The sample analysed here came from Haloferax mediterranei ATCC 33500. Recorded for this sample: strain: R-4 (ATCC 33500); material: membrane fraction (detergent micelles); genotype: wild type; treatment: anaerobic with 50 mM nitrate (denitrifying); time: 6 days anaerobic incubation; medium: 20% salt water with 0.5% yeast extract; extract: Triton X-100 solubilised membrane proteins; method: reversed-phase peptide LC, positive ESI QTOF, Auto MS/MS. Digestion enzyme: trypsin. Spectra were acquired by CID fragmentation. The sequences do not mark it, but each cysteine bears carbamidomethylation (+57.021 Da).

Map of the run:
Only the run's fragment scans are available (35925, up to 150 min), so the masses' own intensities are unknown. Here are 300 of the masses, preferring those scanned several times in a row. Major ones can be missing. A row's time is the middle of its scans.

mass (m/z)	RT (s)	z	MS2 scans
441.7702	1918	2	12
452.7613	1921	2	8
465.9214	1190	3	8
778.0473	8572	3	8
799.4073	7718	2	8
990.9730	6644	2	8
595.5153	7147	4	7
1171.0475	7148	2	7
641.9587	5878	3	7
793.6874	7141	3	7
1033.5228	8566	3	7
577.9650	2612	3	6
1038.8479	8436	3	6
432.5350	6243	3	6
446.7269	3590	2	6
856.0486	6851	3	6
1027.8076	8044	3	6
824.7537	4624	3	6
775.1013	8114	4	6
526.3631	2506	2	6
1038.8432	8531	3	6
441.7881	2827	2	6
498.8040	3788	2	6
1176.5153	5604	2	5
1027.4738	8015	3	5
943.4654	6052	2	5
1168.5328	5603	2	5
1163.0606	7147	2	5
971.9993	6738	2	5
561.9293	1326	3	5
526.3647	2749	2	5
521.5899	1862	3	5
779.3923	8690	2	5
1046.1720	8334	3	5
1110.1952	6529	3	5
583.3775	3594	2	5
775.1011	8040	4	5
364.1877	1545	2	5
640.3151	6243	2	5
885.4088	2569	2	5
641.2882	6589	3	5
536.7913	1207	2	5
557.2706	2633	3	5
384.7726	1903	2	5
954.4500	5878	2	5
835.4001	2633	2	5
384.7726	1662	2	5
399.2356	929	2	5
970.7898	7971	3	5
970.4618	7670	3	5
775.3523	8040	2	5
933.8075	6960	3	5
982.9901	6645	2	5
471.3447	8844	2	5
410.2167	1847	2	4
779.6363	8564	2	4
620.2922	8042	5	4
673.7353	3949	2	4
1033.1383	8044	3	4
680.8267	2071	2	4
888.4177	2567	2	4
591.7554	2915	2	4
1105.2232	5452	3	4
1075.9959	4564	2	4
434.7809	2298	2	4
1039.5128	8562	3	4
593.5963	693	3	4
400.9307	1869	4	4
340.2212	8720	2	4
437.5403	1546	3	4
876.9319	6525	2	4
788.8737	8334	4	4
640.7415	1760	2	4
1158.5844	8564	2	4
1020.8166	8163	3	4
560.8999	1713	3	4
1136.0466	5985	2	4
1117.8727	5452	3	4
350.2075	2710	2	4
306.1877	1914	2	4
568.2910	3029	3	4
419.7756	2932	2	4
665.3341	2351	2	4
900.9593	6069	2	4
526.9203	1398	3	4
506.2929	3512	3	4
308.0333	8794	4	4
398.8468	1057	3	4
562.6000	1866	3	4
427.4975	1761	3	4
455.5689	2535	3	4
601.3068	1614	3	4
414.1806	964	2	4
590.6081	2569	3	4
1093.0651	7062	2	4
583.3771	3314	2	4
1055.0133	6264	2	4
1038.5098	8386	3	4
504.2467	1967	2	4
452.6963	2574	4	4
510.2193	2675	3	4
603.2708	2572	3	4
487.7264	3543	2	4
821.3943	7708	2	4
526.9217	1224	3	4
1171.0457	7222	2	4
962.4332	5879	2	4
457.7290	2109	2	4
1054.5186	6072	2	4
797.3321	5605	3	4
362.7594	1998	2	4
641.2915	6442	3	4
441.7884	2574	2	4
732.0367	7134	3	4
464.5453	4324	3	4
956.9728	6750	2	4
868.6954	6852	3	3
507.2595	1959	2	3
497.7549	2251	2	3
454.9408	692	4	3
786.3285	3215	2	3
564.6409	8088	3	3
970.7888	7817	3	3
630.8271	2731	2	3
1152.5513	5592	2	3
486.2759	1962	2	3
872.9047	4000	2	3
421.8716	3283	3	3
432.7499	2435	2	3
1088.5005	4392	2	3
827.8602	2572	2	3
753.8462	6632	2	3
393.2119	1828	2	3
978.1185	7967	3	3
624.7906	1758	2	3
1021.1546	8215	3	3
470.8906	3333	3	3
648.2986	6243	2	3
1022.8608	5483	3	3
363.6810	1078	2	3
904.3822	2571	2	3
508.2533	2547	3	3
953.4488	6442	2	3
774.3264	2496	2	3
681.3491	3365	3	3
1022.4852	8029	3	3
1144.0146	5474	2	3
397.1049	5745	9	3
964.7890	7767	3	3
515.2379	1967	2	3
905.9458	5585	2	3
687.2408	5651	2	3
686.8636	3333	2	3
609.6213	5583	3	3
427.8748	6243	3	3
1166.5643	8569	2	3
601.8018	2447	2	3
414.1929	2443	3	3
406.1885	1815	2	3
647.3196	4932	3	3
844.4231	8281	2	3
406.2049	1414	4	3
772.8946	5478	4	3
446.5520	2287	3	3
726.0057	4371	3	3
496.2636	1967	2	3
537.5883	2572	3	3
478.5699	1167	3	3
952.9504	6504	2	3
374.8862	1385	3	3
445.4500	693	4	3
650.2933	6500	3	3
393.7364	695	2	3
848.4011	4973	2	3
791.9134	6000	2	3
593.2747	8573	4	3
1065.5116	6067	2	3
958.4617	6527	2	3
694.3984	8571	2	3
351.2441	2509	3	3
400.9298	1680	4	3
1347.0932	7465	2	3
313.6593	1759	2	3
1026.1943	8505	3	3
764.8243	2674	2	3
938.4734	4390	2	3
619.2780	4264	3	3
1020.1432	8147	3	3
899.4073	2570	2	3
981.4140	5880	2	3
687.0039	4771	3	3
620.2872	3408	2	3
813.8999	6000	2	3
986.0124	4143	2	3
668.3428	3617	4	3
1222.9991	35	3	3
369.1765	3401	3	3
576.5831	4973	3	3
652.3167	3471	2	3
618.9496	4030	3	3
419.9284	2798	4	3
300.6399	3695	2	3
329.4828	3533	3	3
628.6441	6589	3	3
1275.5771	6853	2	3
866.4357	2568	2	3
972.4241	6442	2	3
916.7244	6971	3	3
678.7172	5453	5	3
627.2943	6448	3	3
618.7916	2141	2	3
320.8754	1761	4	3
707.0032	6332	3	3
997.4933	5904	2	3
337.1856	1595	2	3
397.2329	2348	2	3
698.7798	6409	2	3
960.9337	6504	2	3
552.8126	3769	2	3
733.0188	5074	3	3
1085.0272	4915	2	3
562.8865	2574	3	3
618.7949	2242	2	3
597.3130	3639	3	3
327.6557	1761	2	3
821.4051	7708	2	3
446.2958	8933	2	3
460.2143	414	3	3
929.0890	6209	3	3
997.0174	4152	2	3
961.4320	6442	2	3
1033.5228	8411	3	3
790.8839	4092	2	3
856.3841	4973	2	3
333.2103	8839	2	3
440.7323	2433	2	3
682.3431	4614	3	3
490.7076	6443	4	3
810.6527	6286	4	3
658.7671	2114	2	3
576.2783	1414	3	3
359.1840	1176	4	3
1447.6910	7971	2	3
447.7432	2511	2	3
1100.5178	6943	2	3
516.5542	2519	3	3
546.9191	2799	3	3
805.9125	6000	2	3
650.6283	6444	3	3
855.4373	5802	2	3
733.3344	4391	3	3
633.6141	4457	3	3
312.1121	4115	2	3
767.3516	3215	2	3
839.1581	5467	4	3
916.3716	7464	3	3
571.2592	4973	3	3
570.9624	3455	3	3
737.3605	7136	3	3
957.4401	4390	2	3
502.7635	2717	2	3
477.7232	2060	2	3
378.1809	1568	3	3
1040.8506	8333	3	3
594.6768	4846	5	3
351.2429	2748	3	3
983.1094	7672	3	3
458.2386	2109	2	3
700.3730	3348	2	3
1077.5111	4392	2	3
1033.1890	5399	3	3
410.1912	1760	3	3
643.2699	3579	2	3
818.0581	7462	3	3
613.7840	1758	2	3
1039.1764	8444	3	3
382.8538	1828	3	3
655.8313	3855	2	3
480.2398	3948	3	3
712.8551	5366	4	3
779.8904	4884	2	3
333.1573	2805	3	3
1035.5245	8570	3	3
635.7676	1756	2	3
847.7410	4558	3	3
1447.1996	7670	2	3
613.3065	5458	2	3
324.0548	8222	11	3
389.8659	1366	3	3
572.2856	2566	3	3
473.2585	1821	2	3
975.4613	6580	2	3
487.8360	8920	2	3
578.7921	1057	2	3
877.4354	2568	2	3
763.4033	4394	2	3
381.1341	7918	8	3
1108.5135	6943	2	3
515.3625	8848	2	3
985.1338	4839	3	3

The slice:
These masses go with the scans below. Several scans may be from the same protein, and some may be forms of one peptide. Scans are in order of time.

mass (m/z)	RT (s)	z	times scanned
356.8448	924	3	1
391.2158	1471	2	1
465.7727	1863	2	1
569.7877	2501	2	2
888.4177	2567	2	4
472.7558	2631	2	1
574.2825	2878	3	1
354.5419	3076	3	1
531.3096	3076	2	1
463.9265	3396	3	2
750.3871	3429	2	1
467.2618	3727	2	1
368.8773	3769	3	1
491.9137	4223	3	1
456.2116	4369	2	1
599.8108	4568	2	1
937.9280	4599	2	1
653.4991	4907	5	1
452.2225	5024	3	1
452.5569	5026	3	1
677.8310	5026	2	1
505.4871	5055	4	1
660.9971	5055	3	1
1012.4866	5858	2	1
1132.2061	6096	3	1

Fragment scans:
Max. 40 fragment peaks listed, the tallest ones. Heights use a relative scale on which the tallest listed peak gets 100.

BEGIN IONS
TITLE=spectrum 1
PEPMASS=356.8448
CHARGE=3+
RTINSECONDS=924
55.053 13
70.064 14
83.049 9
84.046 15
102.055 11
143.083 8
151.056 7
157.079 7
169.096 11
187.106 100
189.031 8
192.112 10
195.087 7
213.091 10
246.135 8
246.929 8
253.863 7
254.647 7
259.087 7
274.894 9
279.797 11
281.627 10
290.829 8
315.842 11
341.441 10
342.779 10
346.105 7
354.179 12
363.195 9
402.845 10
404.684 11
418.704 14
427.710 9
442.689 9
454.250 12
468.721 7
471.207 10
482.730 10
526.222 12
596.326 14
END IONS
Assignments:
| m/z | ion |
|---|---|
| 192.112 | y3++ |
| 454.250 | y4 |
| 596.326 | y6 |
| 363.195 | y7++ |
| 427.710 | y8++ |
| 354.179 | y7-H2O++ |
| 418.704 | y8-H2O++ |
| 468.721 | y9-NH3++ |
| 526.222 | b5-H2O |
| 187.106 | a2 |
| 143.083 | int AA |
| 84.046 | E-H2O immonium |
| 102.055 | E immonium |
Best match: DVEEAAAHAR, probability 0.90

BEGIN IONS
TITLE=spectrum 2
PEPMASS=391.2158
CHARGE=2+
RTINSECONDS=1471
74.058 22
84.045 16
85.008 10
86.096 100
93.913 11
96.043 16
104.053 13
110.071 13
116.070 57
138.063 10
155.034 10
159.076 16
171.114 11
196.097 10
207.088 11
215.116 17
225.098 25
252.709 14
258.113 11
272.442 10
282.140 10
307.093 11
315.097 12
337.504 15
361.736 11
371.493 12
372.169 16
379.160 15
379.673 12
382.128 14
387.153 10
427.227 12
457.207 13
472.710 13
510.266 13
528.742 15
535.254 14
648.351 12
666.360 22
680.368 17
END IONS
Assignments:
| m/z | ion |
|---|---|
| 116.070 | y1 |
| 510.266 | y5 |
| 680.368 | y7 |
| 159.076 | b2 |
| 666.360 | b7 |
| 648.351 | b7-H2O |
| 86.096 | L/I immonium |
| 110.071 | H immonium |
Best match: TGLVHSAP, probability 0.95

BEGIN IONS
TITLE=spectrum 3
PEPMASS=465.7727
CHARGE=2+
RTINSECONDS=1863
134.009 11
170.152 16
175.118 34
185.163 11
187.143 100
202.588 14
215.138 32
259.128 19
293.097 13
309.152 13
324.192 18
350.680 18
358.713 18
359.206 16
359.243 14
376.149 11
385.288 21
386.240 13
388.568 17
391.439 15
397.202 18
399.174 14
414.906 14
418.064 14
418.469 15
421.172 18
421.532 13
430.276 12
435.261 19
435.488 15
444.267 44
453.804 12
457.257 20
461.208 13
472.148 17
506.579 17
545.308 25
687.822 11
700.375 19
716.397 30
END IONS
Assignments:
| m/z | ion |
|---|---|
| 175.118 | y1 |
| 359.243 | y3 |
| 430.276 | y4 |
| 545.308 | y5 |
| 716.397 | y6 |
| 358.713 | y6++ |
| 215.138 | b2 |
| 386.240 | b3 |
| 187.143 | a2 |
| 457.257 | parent-NH3++ |
Best match: TLK[+43.0058]DAAIR, probability 0.90

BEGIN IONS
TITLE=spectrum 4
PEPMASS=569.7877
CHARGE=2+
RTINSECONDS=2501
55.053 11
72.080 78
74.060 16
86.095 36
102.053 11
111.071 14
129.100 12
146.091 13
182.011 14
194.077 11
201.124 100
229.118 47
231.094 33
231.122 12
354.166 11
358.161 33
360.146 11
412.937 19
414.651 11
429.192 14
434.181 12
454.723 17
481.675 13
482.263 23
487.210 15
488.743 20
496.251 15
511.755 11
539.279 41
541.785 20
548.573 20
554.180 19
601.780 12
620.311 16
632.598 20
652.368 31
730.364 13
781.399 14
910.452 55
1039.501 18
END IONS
Assignments:
| m/z | ion |
|---|---|
| 482.263 | y4 |
| 539.279 | y5 |
| 652.368 | y6 |
| 781.399 | y7 |
| 910.452 | y8 |
| 1039.501 | y9 |
| 229.118 | b2 |
| 358.161 | b3 |
| 487.210 | b4 |
| 201.124 | a2 |
| 72.080 | V immonium |
| 74.060 | T immonium |
| 86.095 | L/I immonium |
Best match: VEEELGFTSK, probability 0.99

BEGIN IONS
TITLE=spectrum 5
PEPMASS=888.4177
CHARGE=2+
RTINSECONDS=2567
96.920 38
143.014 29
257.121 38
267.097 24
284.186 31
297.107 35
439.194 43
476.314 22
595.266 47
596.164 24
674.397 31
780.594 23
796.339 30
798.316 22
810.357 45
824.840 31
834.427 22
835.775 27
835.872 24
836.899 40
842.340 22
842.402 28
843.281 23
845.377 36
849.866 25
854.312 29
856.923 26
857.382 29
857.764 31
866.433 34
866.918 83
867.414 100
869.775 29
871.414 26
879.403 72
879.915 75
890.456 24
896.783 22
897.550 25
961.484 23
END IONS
Assignments:
| m/z | ion |
|---|---|
| 890.456 | y8 |
| 961.484 | y9 |
| 257.121 | b2 |
| 439.194 | b4-NH3 |
| 798.316 | b7-NH3 |
| 879.403 | parent-H2O++ |
| 879.915 | parent-NH3++ |
Best match: QQQATEEAESTGLLDR, probability 0.60; else anything else, probability 0.40

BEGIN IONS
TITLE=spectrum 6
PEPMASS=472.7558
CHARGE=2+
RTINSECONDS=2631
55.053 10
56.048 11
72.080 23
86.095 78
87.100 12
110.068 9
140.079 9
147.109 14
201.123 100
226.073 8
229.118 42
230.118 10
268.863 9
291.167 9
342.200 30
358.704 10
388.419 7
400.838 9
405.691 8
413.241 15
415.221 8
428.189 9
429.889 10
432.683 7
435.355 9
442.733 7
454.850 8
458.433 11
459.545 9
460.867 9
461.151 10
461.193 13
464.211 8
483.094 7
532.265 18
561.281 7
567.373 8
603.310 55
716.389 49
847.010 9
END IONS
Assignments:
| m/z | ion |
|---|---|
| 532.265 | y4 |
| 603.310 | y5 |
| 716.389 | y6 |
| 358.704 | y6++ |
| 229.118 | b2 |
| 342.200 | b3 |
| 413.241 | b4 |
| 201.123 | a2 |
| 72.080 | V immonium |
| 86.095 | L/I immonium |
| 87.100 | L/I immonium iso1 |
Best match: DLIAEEVR, probability 0.85; else anything else, probability 0.15

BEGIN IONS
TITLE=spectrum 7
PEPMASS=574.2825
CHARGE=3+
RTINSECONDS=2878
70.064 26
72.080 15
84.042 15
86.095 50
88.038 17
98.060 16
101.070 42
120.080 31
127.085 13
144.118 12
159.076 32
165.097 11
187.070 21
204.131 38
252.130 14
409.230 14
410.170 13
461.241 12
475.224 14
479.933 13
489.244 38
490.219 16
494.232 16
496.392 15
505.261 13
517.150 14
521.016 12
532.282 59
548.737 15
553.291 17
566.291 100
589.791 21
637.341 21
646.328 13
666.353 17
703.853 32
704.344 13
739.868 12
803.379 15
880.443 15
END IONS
Assignments:
| m/z | ion |
|---|---|
| 409.230 | y3 |
| 637.341 | y5 |
| 532.282 | y9++ |
| 589.791 | y10++ |
| 646.328 | y11++ |
| 703.853 | y12++ |
| 187.070 | b2 |
| 803.379 | b14++ |
| 98.060 | y1-H2O |
| 159.076 | a2 |
| 70.064 | P immonium |
| 72.080 | V immonium |
| 86.095 | L/I immonium |
| 88.038 | D immonium |
| 101.070 | Q immonium |
Best match: ADQDIDPETVDLHRP, probability 0.90

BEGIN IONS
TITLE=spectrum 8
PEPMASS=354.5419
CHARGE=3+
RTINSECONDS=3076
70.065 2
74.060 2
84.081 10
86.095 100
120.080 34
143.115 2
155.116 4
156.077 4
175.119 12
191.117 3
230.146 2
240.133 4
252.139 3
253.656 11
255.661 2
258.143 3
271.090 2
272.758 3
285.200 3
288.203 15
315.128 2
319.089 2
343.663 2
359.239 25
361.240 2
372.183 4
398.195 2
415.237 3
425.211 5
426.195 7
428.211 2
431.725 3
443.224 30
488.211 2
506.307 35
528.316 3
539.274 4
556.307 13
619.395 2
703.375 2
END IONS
Assignments:
| m/z | ion |
|---|---|
| 175.119 | y1 |
| 288.203 | y2 |
| 359.239 | y3 |
| 506.307 | y4 |
| 253.656 | y4++ |
| 619.395 | y5 |
| 258.143 | b2 |
| 372.183 | b3 |
| 443.224 | b4 |
| 556.307 | b5 |
| 703.375 | b6 |
| 240.133 | b2-H2O |
| 425.211 | b4-H2O |
| 426.195 | b4-NH3 |
| 230.146 | a2 |
| 528.316 | a5 |
| 315.128 | int ENA |
| 428.211 | int ENAL |
| 84.081 | K-NH3 immonium |
| 86.095 | L/I immonium |
| 120.080 | F immonium |
Best match: KENALFALR, probability 0.99

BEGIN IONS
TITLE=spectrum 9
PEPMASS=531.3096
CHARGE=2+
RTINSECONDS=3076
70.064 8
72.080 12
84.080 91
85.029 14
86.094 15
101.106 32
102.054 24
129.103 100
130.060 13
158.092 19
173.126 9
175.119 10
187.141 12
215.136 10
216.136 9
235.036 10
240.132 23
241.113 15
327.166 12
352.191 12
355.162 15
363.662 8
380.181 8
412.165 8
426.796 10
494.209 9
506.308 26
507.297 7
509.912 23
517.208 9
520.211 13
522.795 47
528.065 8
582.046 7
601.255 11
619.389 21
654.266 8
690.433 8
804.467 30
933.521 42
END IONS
The same neutral mass as scan 8, at another charge and at about the same time. Shared peaks include scan 8's y1, y4 and y5.
Assignments:
| m/z | ion |
|---|---|
| 175.119 | y1 |
| 506.308 | y4 |
| 619.389 | y5 |
| 690.433 | y6 |
| 804.467 | y7 |
| 933.521 | y8 |
| 352.191 | b6++ |
| 158.092 | y1-NH3 |
| 240.132 | b2-H2O |
| 355.162 | b3-NH3 |
| 101.106 | a1 |
| 522.795 | parent-NH3++ |
| 84.080 | K-NH3 immonium |
| 86.094 | L/I immonium |
| 102.054 | E immonium |
Best match: KENALFALR, probability 0.99

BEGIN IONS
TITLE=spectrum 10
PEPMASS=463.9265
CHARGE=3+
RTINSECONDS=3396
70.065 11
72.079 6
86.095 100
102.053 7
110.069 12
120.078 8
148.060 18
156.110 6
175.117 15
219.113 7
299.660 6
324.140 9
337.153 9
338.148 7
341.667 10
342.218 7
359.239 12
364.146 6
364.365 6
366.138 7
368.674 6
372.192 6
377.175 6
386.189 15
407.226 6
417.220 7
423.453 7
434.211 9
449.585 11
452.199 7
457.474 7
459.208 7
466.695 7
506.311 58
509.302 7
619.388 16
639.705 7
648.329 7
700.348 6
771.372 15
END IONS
Compared with scan 9, this peptide measures about 328.15 Da heavier. Shared peaks include that scan's y1, y4 and y5.
Assignments:
| m/z | ion |
|---|---|
| 175.117 | y1 |
| 359.239 | y3 |
| 506.311 | y4 |
| 619.388 | y5 |
| 700.348 | b5 |
| 771.372 | b6 |
| 386.189 | b6++ |
| 342.218 | y3-NH3 |
| 341.667 | b5-H2O++ |
| 102.053 | a1 |
| 219.113 | int FA |
| 86.095 | L/I immonium |
| 120.078 | F immonium |
Best match: ERK[+43.0058]ENALFALR, probability 0.80; else anything else, probability 0.20

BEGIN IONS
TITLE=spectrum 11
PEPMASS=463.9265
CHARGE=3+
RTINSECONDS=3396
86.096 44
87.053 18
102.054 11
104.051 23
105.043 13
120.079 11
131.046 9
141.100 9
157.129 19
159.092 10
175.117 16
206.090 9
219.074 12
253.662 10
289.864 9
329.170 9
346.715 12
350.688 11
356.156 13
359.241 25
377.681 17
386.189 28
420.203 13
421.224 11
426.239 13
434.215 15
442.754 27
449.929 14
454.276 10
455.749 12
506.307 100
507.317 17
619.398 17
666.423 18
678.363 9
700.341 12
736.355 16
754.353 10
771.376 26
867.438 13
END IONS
Compared with scan 9, the neutral mass is about 328.15 Da heavier. The peaks in common include scan 9's y1, y4 and y5.
Assignments:
| m/z | ion |
|---|---|
| 175.117 | y1 |
| 359.241 | y3 |
| 506.307 | y4 |
| 253.662 | y4++ |
| 619.398 | y5 |
| 700.341 | b5 |
| 771.376 | b6 |
| 386.189 | b6++ |
| 754.353 | b6-NH3 |
| 377.681 | b6-NH3++ |
| 867.438 | b7-NH3 |
| 434.215 | b7-NH3++ |
| 102.054 | a1 |
| 86.096 | L/I immonium |
| 120.079 | F immonium |
Best match: ERK[+43.0058]ENALFALR, probability 0.80; else anything else, probability 0.20

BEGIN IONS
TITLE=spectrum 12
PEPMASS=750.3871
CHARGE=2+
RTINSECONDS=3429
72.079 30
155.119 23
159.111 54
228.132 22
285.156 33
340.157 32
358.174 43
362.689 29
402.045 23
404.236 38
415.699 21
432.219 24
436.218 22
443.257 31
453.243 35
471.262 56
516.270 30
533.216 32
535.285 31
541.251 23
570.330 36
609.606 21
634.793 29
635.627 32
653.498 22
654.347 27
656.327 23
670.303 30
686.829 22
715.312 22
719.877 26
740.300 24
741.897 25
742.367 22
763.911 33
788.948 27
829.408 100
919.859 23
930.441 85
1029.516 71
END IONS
Assignments:
| m/z | ion |
|---|---|
| 829.408 | y7 |
| 930.441 | y8 |
| 1029.516 | y9 |
| 358.174 | b4 |
| 471.262 | b5 |
| 570.330 | b6 |
| 715.312 | y6-NH3 |
| 340.157 | b4-H2O |
| 453.243 | b5-H2O |
| 654.347 | b7-NH3 |
| 159.111 | a2 |
| 285.156 | int GNI |
| 72.079 | V immonium |
Best match: SVGNIVTPEEAIDR, probability 0.90

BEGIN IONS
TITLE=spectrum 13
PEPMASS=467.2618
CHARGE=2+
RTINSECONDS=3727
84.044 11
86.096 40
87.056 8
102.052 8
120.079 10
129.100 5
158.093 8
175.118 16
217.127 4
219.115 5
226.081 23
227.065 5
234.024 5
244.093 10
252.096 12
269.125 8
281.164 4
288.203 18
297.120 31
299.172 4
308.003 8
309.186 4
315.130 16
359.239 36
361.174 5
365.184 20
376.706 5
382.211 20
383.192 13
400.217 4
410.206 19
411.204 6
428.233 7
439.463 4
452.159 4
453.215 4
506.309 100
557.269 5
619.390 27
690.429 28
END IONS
Compared with scan 8, the neutral mass is about 128.09 Da lighter. Shared peaks include scan 8's y1, y2, y3, y4 and y5. Moved by the same mass: scan 8's b3 to 244.093 (b2 here), b4 to 315.130 (b3 here).
Assignments:
| m/z | ion |
|---|---|
| 175.118 | y1 |
| 288.203 | y2 |
| 359.239 | y3 |
| 506.309 | y4 |
| 619.390 | y5 |
| 690.429 | y6 |
| 244.093 | b2 |
| 315.130 | b3 |
| 158.093 | y1-NH3 |
| 226.081 | b2-H2O |
| 227.065 | b2-NH3 |
| 297.120 | b3-H2O |
| 410.206 | b4-H2O |
| 557.269 | b5-H2O |
| 299.172 | int NAL |
| 84.044 | E-H2O immonium |
| 86.096 | L/I immonium |
| 87.056 | N immonium |
| 120.079 | F immonium |
Best match: ENALFALR, probability 0.99

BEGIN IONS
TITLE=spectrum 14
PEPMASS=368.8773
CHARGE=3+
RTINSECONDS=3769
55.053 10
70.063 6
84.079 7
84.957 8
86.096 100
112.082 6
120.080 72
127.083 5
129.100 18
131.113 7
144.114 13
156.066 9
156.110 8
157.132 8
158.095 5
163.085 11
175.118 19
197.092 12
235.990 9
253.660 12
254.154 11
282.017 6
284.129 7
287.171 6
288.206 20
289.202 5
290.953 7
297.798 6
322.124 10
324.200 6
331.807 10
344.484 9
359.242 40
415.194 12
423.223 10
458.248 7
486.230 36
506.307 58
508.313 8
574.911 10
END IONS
Against scan 8, the neutral mass is about 43.01 Da heavier. Recurring here: that scan's y1, y2, y3, y4 and y4++. Shifted by that mass: scan 8's b3 to 415.194, b4 to 486.230.
Assignments:
| m/z | ion |
|---|---|
| 175.118 | y1 |
| 288.206 | y2 |
| 359.242 | y3 |
| 506.307 | y4 |
| 253.660 | y4++ |
| 415.194 | b3 |
| 486.230 | b4 |
| 158.095 | y1-NH3 |
| 458.248 | y8-H2O++ |
| 284.129 | b2-NH3 |
| 144.114 | a1 |
| 86.096 | L/I immonium |
| 120.080 | F immonium |
Best match: K[+43.0058]ENALFALR, probability 0.80; else anything else, probability 0.20

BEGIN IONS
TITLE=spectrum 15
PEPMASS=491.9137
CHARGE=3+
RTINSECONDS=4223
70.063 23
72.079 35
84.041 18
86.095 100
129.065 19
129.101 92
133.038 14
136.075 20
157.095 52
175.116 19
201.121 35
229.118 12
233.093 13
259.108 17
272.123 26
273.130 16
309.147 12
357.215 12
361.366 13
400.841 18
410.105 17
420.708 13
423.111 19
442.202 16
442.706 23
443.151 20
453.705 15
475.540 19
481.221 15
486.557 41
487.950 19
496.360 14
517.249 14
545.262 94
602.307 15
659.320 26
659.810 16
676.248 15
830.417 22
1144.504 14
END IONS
Assignments:
| m/z | ion |
|---|---|
| 175.116 | y1 |
| 830.417 | y6 |
| 545.262 | y9++ |
| 659.320 | y11++ |
| 157.095 | b2 |
| 272.123 | b3 |
| 129.101 | a2 |
| 129.065 | int GA |
| 201.121 | int DI-CO |
| 229.118 | int DI |
| 72.079 | V immonium |
| 86.095 | L/I immonium |
Best match: GVDIGAMEFIHER, probability 0.90

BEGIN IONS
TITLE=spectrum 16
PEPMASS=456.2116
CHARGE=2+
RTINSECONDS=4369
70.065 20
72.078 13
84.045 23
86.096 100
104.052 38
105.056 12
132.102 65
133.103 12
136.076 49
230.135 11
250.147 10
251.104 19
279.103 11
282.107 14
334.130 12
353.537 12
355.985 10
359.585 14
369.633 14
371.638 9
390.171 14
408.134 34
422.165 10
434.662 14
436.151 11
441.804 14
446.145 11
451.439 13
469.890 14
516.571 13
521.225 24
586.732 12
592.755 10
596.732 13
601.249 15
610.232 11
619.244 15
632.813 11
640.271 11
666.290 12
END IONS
Assignments:
| m/z | ion |
|---|---|
| 132.102 | y1 |
| 279.103 | b2 |
| 408.134 | b3 |
| 521.225 | b4 |
| 251.104 | a2 |
| 84.045 | E-H2O immonium |
| 86.096 | L/I immonium |
| 104.052 | M immonium |
| 136.076 | Y immonium |
Best match: DYEIQML, probability 0.90

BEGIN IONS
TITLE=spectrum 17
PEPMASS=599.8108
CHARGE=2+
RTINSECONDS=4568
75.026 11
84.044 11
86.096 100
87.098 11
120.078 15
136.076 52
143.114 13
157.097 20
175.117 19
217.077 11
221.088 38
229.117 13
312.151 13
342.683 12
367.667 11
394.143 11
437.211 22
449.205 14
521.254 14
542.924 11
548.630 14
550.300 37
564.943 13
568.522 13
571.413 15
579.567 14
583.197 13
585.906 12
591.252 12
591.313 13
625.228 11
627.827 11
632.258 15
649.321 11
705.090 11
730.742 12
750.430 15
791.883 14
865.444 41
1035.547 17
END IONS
Assignments:
| m/z | ion |
|---|---|
| 175.117 | y1 |
| 437.211 | y3 |
| 550.300 | y4 |
| 865.444 | y7 |
| 1035.547 | y9 |
| 221.088 | b2 |
| 449.205 | b4 |
| 649.321 | b6 |
| 229.117 | int LD |
| 86.096 | L/I immonium |
| 120.078 | F immonium |
| 136.076 | Y immonium |
| 87.098 | L/I immonium iso1 |
Best match: YGLDTVIFDR, probability 0.99

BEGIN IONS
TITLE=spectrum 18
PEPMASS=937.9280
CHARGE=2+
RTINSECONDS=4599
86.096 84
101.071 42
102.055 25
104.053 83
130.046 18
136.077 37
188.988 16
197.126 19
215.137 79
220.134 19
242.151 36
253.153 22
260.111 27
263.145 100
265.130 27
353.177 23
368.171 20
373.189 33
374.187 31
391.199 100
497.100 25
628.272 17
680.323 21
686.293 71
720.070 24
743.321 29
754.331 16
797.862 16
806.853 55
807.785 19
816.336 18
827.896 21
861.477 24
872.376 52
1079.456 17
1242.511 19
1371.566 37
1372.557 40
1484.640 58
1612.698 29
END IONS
Against scan 16, the neutral mass is about 963.43 Da heavier. Moved by the same mass: scan 16's b2 to 1242.511 (b10 here), b3 to 1371.566 (b11 here), b4 to 1484.640 (b12 here).
Assignments:
| m/z | ion |
|---|---|
| 263.145 | y2 |
| 391.199 | y3 |
| 1079.456 | b9 |
| 1242.511 | b10 |
| 1371.566 | b11 |
| 686.293 | b11++ |
| 1484.640 | b12 |
| 1612.698 | b13 |
| 806.853 | b13++ |
| 872.376 | b14++ |
| 373.189 | y3-H2O |
| 797.862 | b13-H2O++ |
| 102.055 | a1 |
| 215.137 | a2 |
| 86.096 | L/I immonium |
| 101.071 | Q immonium |
| 104.053 | M immonium |
| 136.077 | Y immonium |
| 1372.557 | b11 iso1 |
Best match: ELSAEYDRDYEIQML, probability 0.80; else anything else, probability 0.20

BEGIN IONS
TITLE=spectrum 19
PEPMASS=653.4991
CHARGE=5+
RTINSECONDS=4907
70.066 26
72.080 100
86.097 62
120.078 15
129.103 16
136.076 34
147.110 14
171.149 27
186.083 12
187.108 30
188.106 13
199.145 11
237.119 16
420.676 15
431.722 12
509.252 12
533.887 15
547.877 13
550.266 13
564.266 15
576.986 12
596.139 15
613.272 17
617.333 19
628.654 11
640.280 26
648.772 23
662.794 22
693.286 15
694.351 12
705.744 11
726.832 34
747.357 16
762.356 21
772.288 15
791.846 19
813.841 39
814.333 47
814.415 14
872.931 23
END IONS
Assignments: -
Best match: no reliable match

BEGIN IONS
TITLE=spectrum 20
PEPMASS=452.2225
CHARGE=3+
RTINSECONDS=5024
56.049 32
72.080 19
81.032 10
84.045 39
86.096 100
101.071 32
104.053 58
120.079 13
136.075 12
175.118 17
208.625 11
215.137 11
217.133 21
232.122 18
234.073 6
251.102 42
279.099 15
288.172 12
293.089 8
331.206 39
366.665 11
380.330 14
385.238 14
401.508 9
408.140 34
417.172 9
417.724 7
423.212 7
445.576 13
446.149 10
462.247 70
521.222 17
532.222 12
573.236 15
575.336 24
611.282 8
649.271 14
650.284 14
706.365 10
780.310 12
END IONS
Relative to scan 16, this peptide measures about 443.24 Da heavier. The peaks in common include scan 16's b2, b3 and b4. Shifted by that mass: that scan's y1 to 575.336 (y5 here).
Assignments:
| m/z | ion |
|---|---|
| 175.118 | y1 |
| 331.206 | y3 |
| 462.247 | y4 |
| 575.336 | y5 |
| 288.172 | y5++ |
| 706.365 | y6 |
| 417.724 | y7++ |
| 279.099 | b2 |
| 408.140 | b3 |
| 521.222 | b4 |
| 649.271 | b5 |
| 780.310 | b6 |
| 251.102 | a2 |
| 72.080 | V immonium |
| 84.045 | E-H2O immonium |
| 86.096 | L/I immonium |
| 101.071 | Q immonium |
| 104.053 | M immonium |
| 136.075 | Y immonium |
Best match: DYEIQMLMGVR, probability 0.99

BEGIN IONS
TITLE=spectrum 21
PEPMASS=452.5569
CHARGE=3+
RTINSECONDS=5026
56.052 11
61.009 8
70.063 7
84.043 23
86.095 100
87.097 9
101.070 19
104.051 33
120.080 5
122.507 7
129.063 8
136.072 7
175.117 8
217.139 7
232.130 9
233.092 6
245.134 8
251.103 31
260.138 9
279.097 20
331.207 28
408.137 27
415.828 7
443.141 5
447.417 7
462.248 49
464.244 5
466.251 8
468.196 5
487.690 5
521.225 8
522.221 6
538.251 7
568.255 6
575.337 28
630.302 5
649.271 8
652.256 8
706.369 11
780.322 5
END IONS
Assignments:
| m/z | ion |
|---|---|
| 175.117 | y1 |
| 331.207 | y3 |
| 462.248 | y4 |
| 575.337 | y5 |
| 706.369 | y6 |
| 279.097 | b2 |
| 408.137 | b3 |
| 521.225 | b4 |
| 649.271 | b5 |
| 780.322 | b6 |
| 251.103 | a2 |
| 84.043 | E-H2O immonium |
| 86.095 | L/I immonium |
| 101.070 | Q immonium |
| 104.051 | M immonium |
| 87.097 | L/I immonium iso1 |
Best match: DYEIQMLMGVR isolated at M+1, probability 0.99

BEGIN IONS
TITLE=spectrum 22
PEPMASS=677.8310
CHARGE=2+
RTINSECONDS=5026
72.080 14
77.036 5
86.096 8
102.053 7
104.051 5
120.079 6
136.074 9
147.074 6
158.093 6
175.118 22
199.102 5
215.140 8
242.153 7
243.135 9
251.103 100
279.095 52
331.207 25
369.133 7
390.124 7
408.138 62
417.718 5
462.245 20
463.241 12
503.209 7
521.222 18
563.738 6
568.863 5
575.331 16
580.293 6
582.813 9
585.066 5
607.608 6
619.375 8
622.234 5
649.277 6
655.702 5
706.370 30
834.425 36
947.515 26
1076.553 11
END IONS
Same neutral mass as scan 20, in a different charge state and at about the same time. Shared peaks include that scan's b4, b5, y1, y3, y4, y5, y6 and y7++.
Assignments:
| m/z | ion |
|---|---|
| 175.118 | y1 |
| 331.207 | y3 |
| 462.245 | y4 |
| 575.331 | y5 |
| 706.370 | y6 |
| 834.425 | y7 |
| 417.718 | y7++ |
| 947.515 | y8 |
| 1076.553 | y9 |
| 279.095 | b2 |
| 408.138 | b3 |
| 521.222 | b4 |
| 649.277 | b5 |
| 158.093 | y1-NH3 |
| 390.124 | b3-H2O |
| 503.209 | b4-H2O |
| 251.103 | a2 |
| 72.080 | V immonium |
| 86.096 | L/I immonium |
| 104.051 | M immonium |
| 136.074 | Y immonium |
Best match: DYEIQMLMGVR, probability 0.99

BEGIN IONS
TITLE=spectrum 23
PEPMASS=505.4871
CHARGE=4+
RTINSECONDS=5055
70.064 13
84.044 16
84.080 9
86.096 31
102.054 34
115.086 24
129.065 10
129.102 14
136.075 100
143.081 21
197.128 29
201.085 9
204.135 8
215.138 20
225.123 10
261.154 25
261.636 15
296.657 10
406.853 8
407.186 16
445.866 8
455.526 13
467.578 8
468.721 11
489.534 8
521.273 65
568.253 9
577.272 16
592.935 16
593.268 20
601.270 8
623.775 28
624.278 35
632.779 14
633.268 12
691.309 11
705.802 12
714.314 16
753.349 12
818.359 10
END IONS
Assignments:
| m/z | ion |
|---|---|
| 204.135 | y2 |
| 261.154 | y3 |
| 521.273 | y5 |
| 296.657 | y6++ |
| 753.349 | y13++ |
| 129.102 | y1-H2O |
| 407.186 | y4-NH3 |
| 225.123 | b2-H2O |
| 102.054 | a1 |
| 215.138 | a2 |
| 115.086 | int AA-CO |
| 143.081 | int AA |
| 201.085 | int AE |
| 70.064 | P immonium |
| 84.044 | E-H2O immonium |
| 84.080 | K-NH3 immonium |
| 86.096 | L/I immonium |
| 136.075 | Y immonium |
Best match: ELAAEGIEVWQYAPYGGK with a potassium ion in place of a proton (+37.956 Da); the site is not settled, probability 0.40; else anything else, probability 0.60

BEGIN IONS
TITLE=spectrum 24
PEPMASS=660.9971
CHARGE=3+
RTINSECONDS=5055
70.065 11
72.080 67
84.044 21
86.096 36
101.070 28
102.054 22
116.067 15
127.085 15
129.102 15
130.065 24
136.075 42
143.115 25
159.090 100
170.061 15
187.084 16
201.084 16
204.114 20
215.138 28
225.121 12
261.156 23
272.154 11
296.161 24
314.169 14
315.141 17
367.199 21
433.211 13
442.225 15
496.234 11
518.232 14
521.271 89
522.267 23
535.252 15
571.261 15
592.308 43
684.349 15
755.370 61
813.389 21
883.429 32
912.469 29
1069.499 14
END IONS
Assignments:
| m/z | ion |
|---|---|
| 261.156 | y3 |
| 521.271 | y5 |
| 592.308 | y6 |
| 755.370 | y7 |
| 883.429 | y8 |
| 442.225 | y8++ |
| 1069.499 | y9 |
| 535.252 | y9++ |
| 314.169 | b3 |
| 571.261 | b6 |
| 684.349 | b7 |
| 813.389 | b8 |
| 912.469 | b9 |
| 129.102 | y1-H2O |
| 225.121 | b2-H2O |
| 296.161 | b3-H2O |
| 367.199 | b4-H2O |
| 496.234 | b5-H2O |
| 102.054 | a1 |
| 215.138 | a2 |
| 201.084 | int AE |
| 70.065 | P immonium |
| 72.080 | V immonium |
| 84.044 | E-H2O immonium |
| 86.096 | L/I immonium |
| 101.070 | Q immonium |
| 136.075 | Y immonium |
| 159.090 | W immonium |
Best match: ELAAEGIEVWQYAPYGGK, probability 0.99

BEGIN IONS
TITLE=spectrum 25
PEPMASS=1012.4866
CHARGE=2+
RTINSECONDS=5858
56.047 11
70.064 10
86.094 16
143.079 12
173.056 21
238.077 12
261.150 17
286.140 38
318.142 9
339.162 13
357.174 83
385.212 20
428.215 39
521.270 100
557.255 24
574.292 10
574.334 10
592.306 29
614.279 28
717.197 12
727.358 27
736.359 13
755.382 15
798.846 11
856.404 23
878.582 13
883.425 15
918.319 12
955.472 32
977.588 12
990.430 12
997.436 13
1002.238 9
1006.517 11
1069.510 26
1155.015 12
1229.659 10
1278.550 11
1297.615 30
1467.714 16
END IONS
Against scan 24, the neutral mass is about 42.99 Da heavier. Recurring here: scan 24's y5, y6, y7, y8 and y9. Shifted by that mass: that scan's b9 to 955.472.
Assignments:
| m/z | ion |
|---|---|
| 521.270 | y5 |
| 592.306 | y6 |
| 755.382 | y7 |
| 883.425 | y8 |
| 1069.510 | y9 |
| 1297.615 | y11 |
| 1467.714 | y13 |
| 173.056 | b1 |
| 286.140 | b2 |
| 357.174 | b3 |
| 428.215 | b4 |
| 557.255 | b5 |
| 614.279 | b6 |
| 727.358 | b7 |
| 856.404 | b8 |
| 955.472 | b9 |
| 339.162 | b3-H2O |
| 318.142 | int PYG |
| 70.064 | P immonium |
| 86.094 | L/I immonium |
Best match: [+43.0058]-ELAAEGIEVWQYAPYGGK, probability 0.90

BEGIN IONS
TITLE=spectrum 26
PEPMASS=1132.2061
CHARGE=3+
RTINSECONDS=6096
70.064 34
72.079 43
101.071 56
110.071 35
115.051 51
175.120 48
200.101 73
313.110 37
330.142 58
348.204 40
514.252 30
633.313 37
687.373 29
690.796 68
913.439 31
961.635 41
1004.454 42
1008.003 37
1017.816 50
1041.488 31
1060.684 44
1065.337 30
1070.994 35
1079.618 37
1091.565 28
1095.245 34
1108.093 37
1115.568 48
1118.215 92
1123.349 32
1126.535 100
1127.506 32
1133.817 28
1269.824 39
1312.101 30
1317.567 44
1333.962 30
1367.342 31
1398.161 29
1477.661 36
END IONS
Assignments: -
Best match: not identified

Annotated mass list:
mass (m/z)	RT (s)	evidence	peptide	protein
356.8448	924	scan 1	DVEEAAAHAR	ileS
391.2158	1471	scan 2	TGLVHSAP	ileS
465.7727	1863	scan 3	TLK[+43.0058]DAAIR	ileS
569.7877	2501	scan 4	VEEELGFTSK	ileS
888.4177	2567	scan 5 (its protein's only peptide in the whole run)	QQQATEEAESTGLLDR (uncertain)	Permease (I3R6E8), if the peptide is right (rests on one peptide)
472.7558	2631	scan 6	DLIAEEVR	ileS
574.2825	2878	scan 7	ADQDIDPETVDLHRP	ileS
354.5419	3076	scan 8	KENALFALR	yusM
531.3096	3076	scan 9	KENALFALR	yusM
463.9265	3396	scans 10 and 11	ERK[+43.0058]ENALFALR (uncertain)	yusM, if the peptide is right
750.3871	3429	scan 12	SVGNIVTPEEAIDR	ileS
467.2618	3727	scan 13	ENALFALR	yusM
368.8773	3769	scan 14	K[+43.0058]ENALFALR (uncertain)	yusM, if the peptide is right
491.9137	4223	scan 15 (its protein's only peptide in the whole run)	GVDIGAMEFIHER	rbsA (rests on one peptide)
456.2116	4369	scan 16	DYEIQML	yusM
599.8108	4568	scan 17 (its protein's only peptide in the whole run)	YGLDTVIFDR	trxB5 (rests on one peptide)
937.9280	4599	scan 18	ELSAEYDRDYEIQML (uncertain)	yusM, if the peptide is right
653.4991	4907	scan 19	unknown	-
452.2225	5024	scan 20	DYEIQMLMGVR	yusM
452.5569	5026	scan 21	DYEIQMLMGVR isolated at M+1	yusM
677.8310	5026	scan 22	DYEIQMLMGVR	yusM
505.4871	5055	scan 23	ELAAEGIEVWQYAPYGGK with a potassium ion in place of a proton (+37.956 Da) (unlocalised) (only a guess)	yusM, if the peptide is right
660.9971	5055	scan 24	ELAAEGIEVWQYAPYGGK	yusM
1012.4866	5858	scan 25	[+43.0058]-ELAAEGIEVWQYAPYGGK	yusM
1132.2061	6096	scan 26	unknown	-

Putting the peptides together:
- Scans 1, 2, 3, 4, 6, 7 and 12: 7 peptides of Isoleucine--tRNA ligase (ileS, M0J5W5). These scans cover residues 90-97, 123-132, 348-355, 520-534, 634-647, 841-850 and 1032-1039 of its 1071 residues.
- Scans 8, 9, 13, 16, 20, 21, 22, 24 and 25: 5 peptides of proline dehydrogenase (yusM, I3R1E5). These scans cover residues 220-230, 236-253 and 266-274 of its 279 residues. Scans 10, 11, 14, 18 and 23 may belong here too.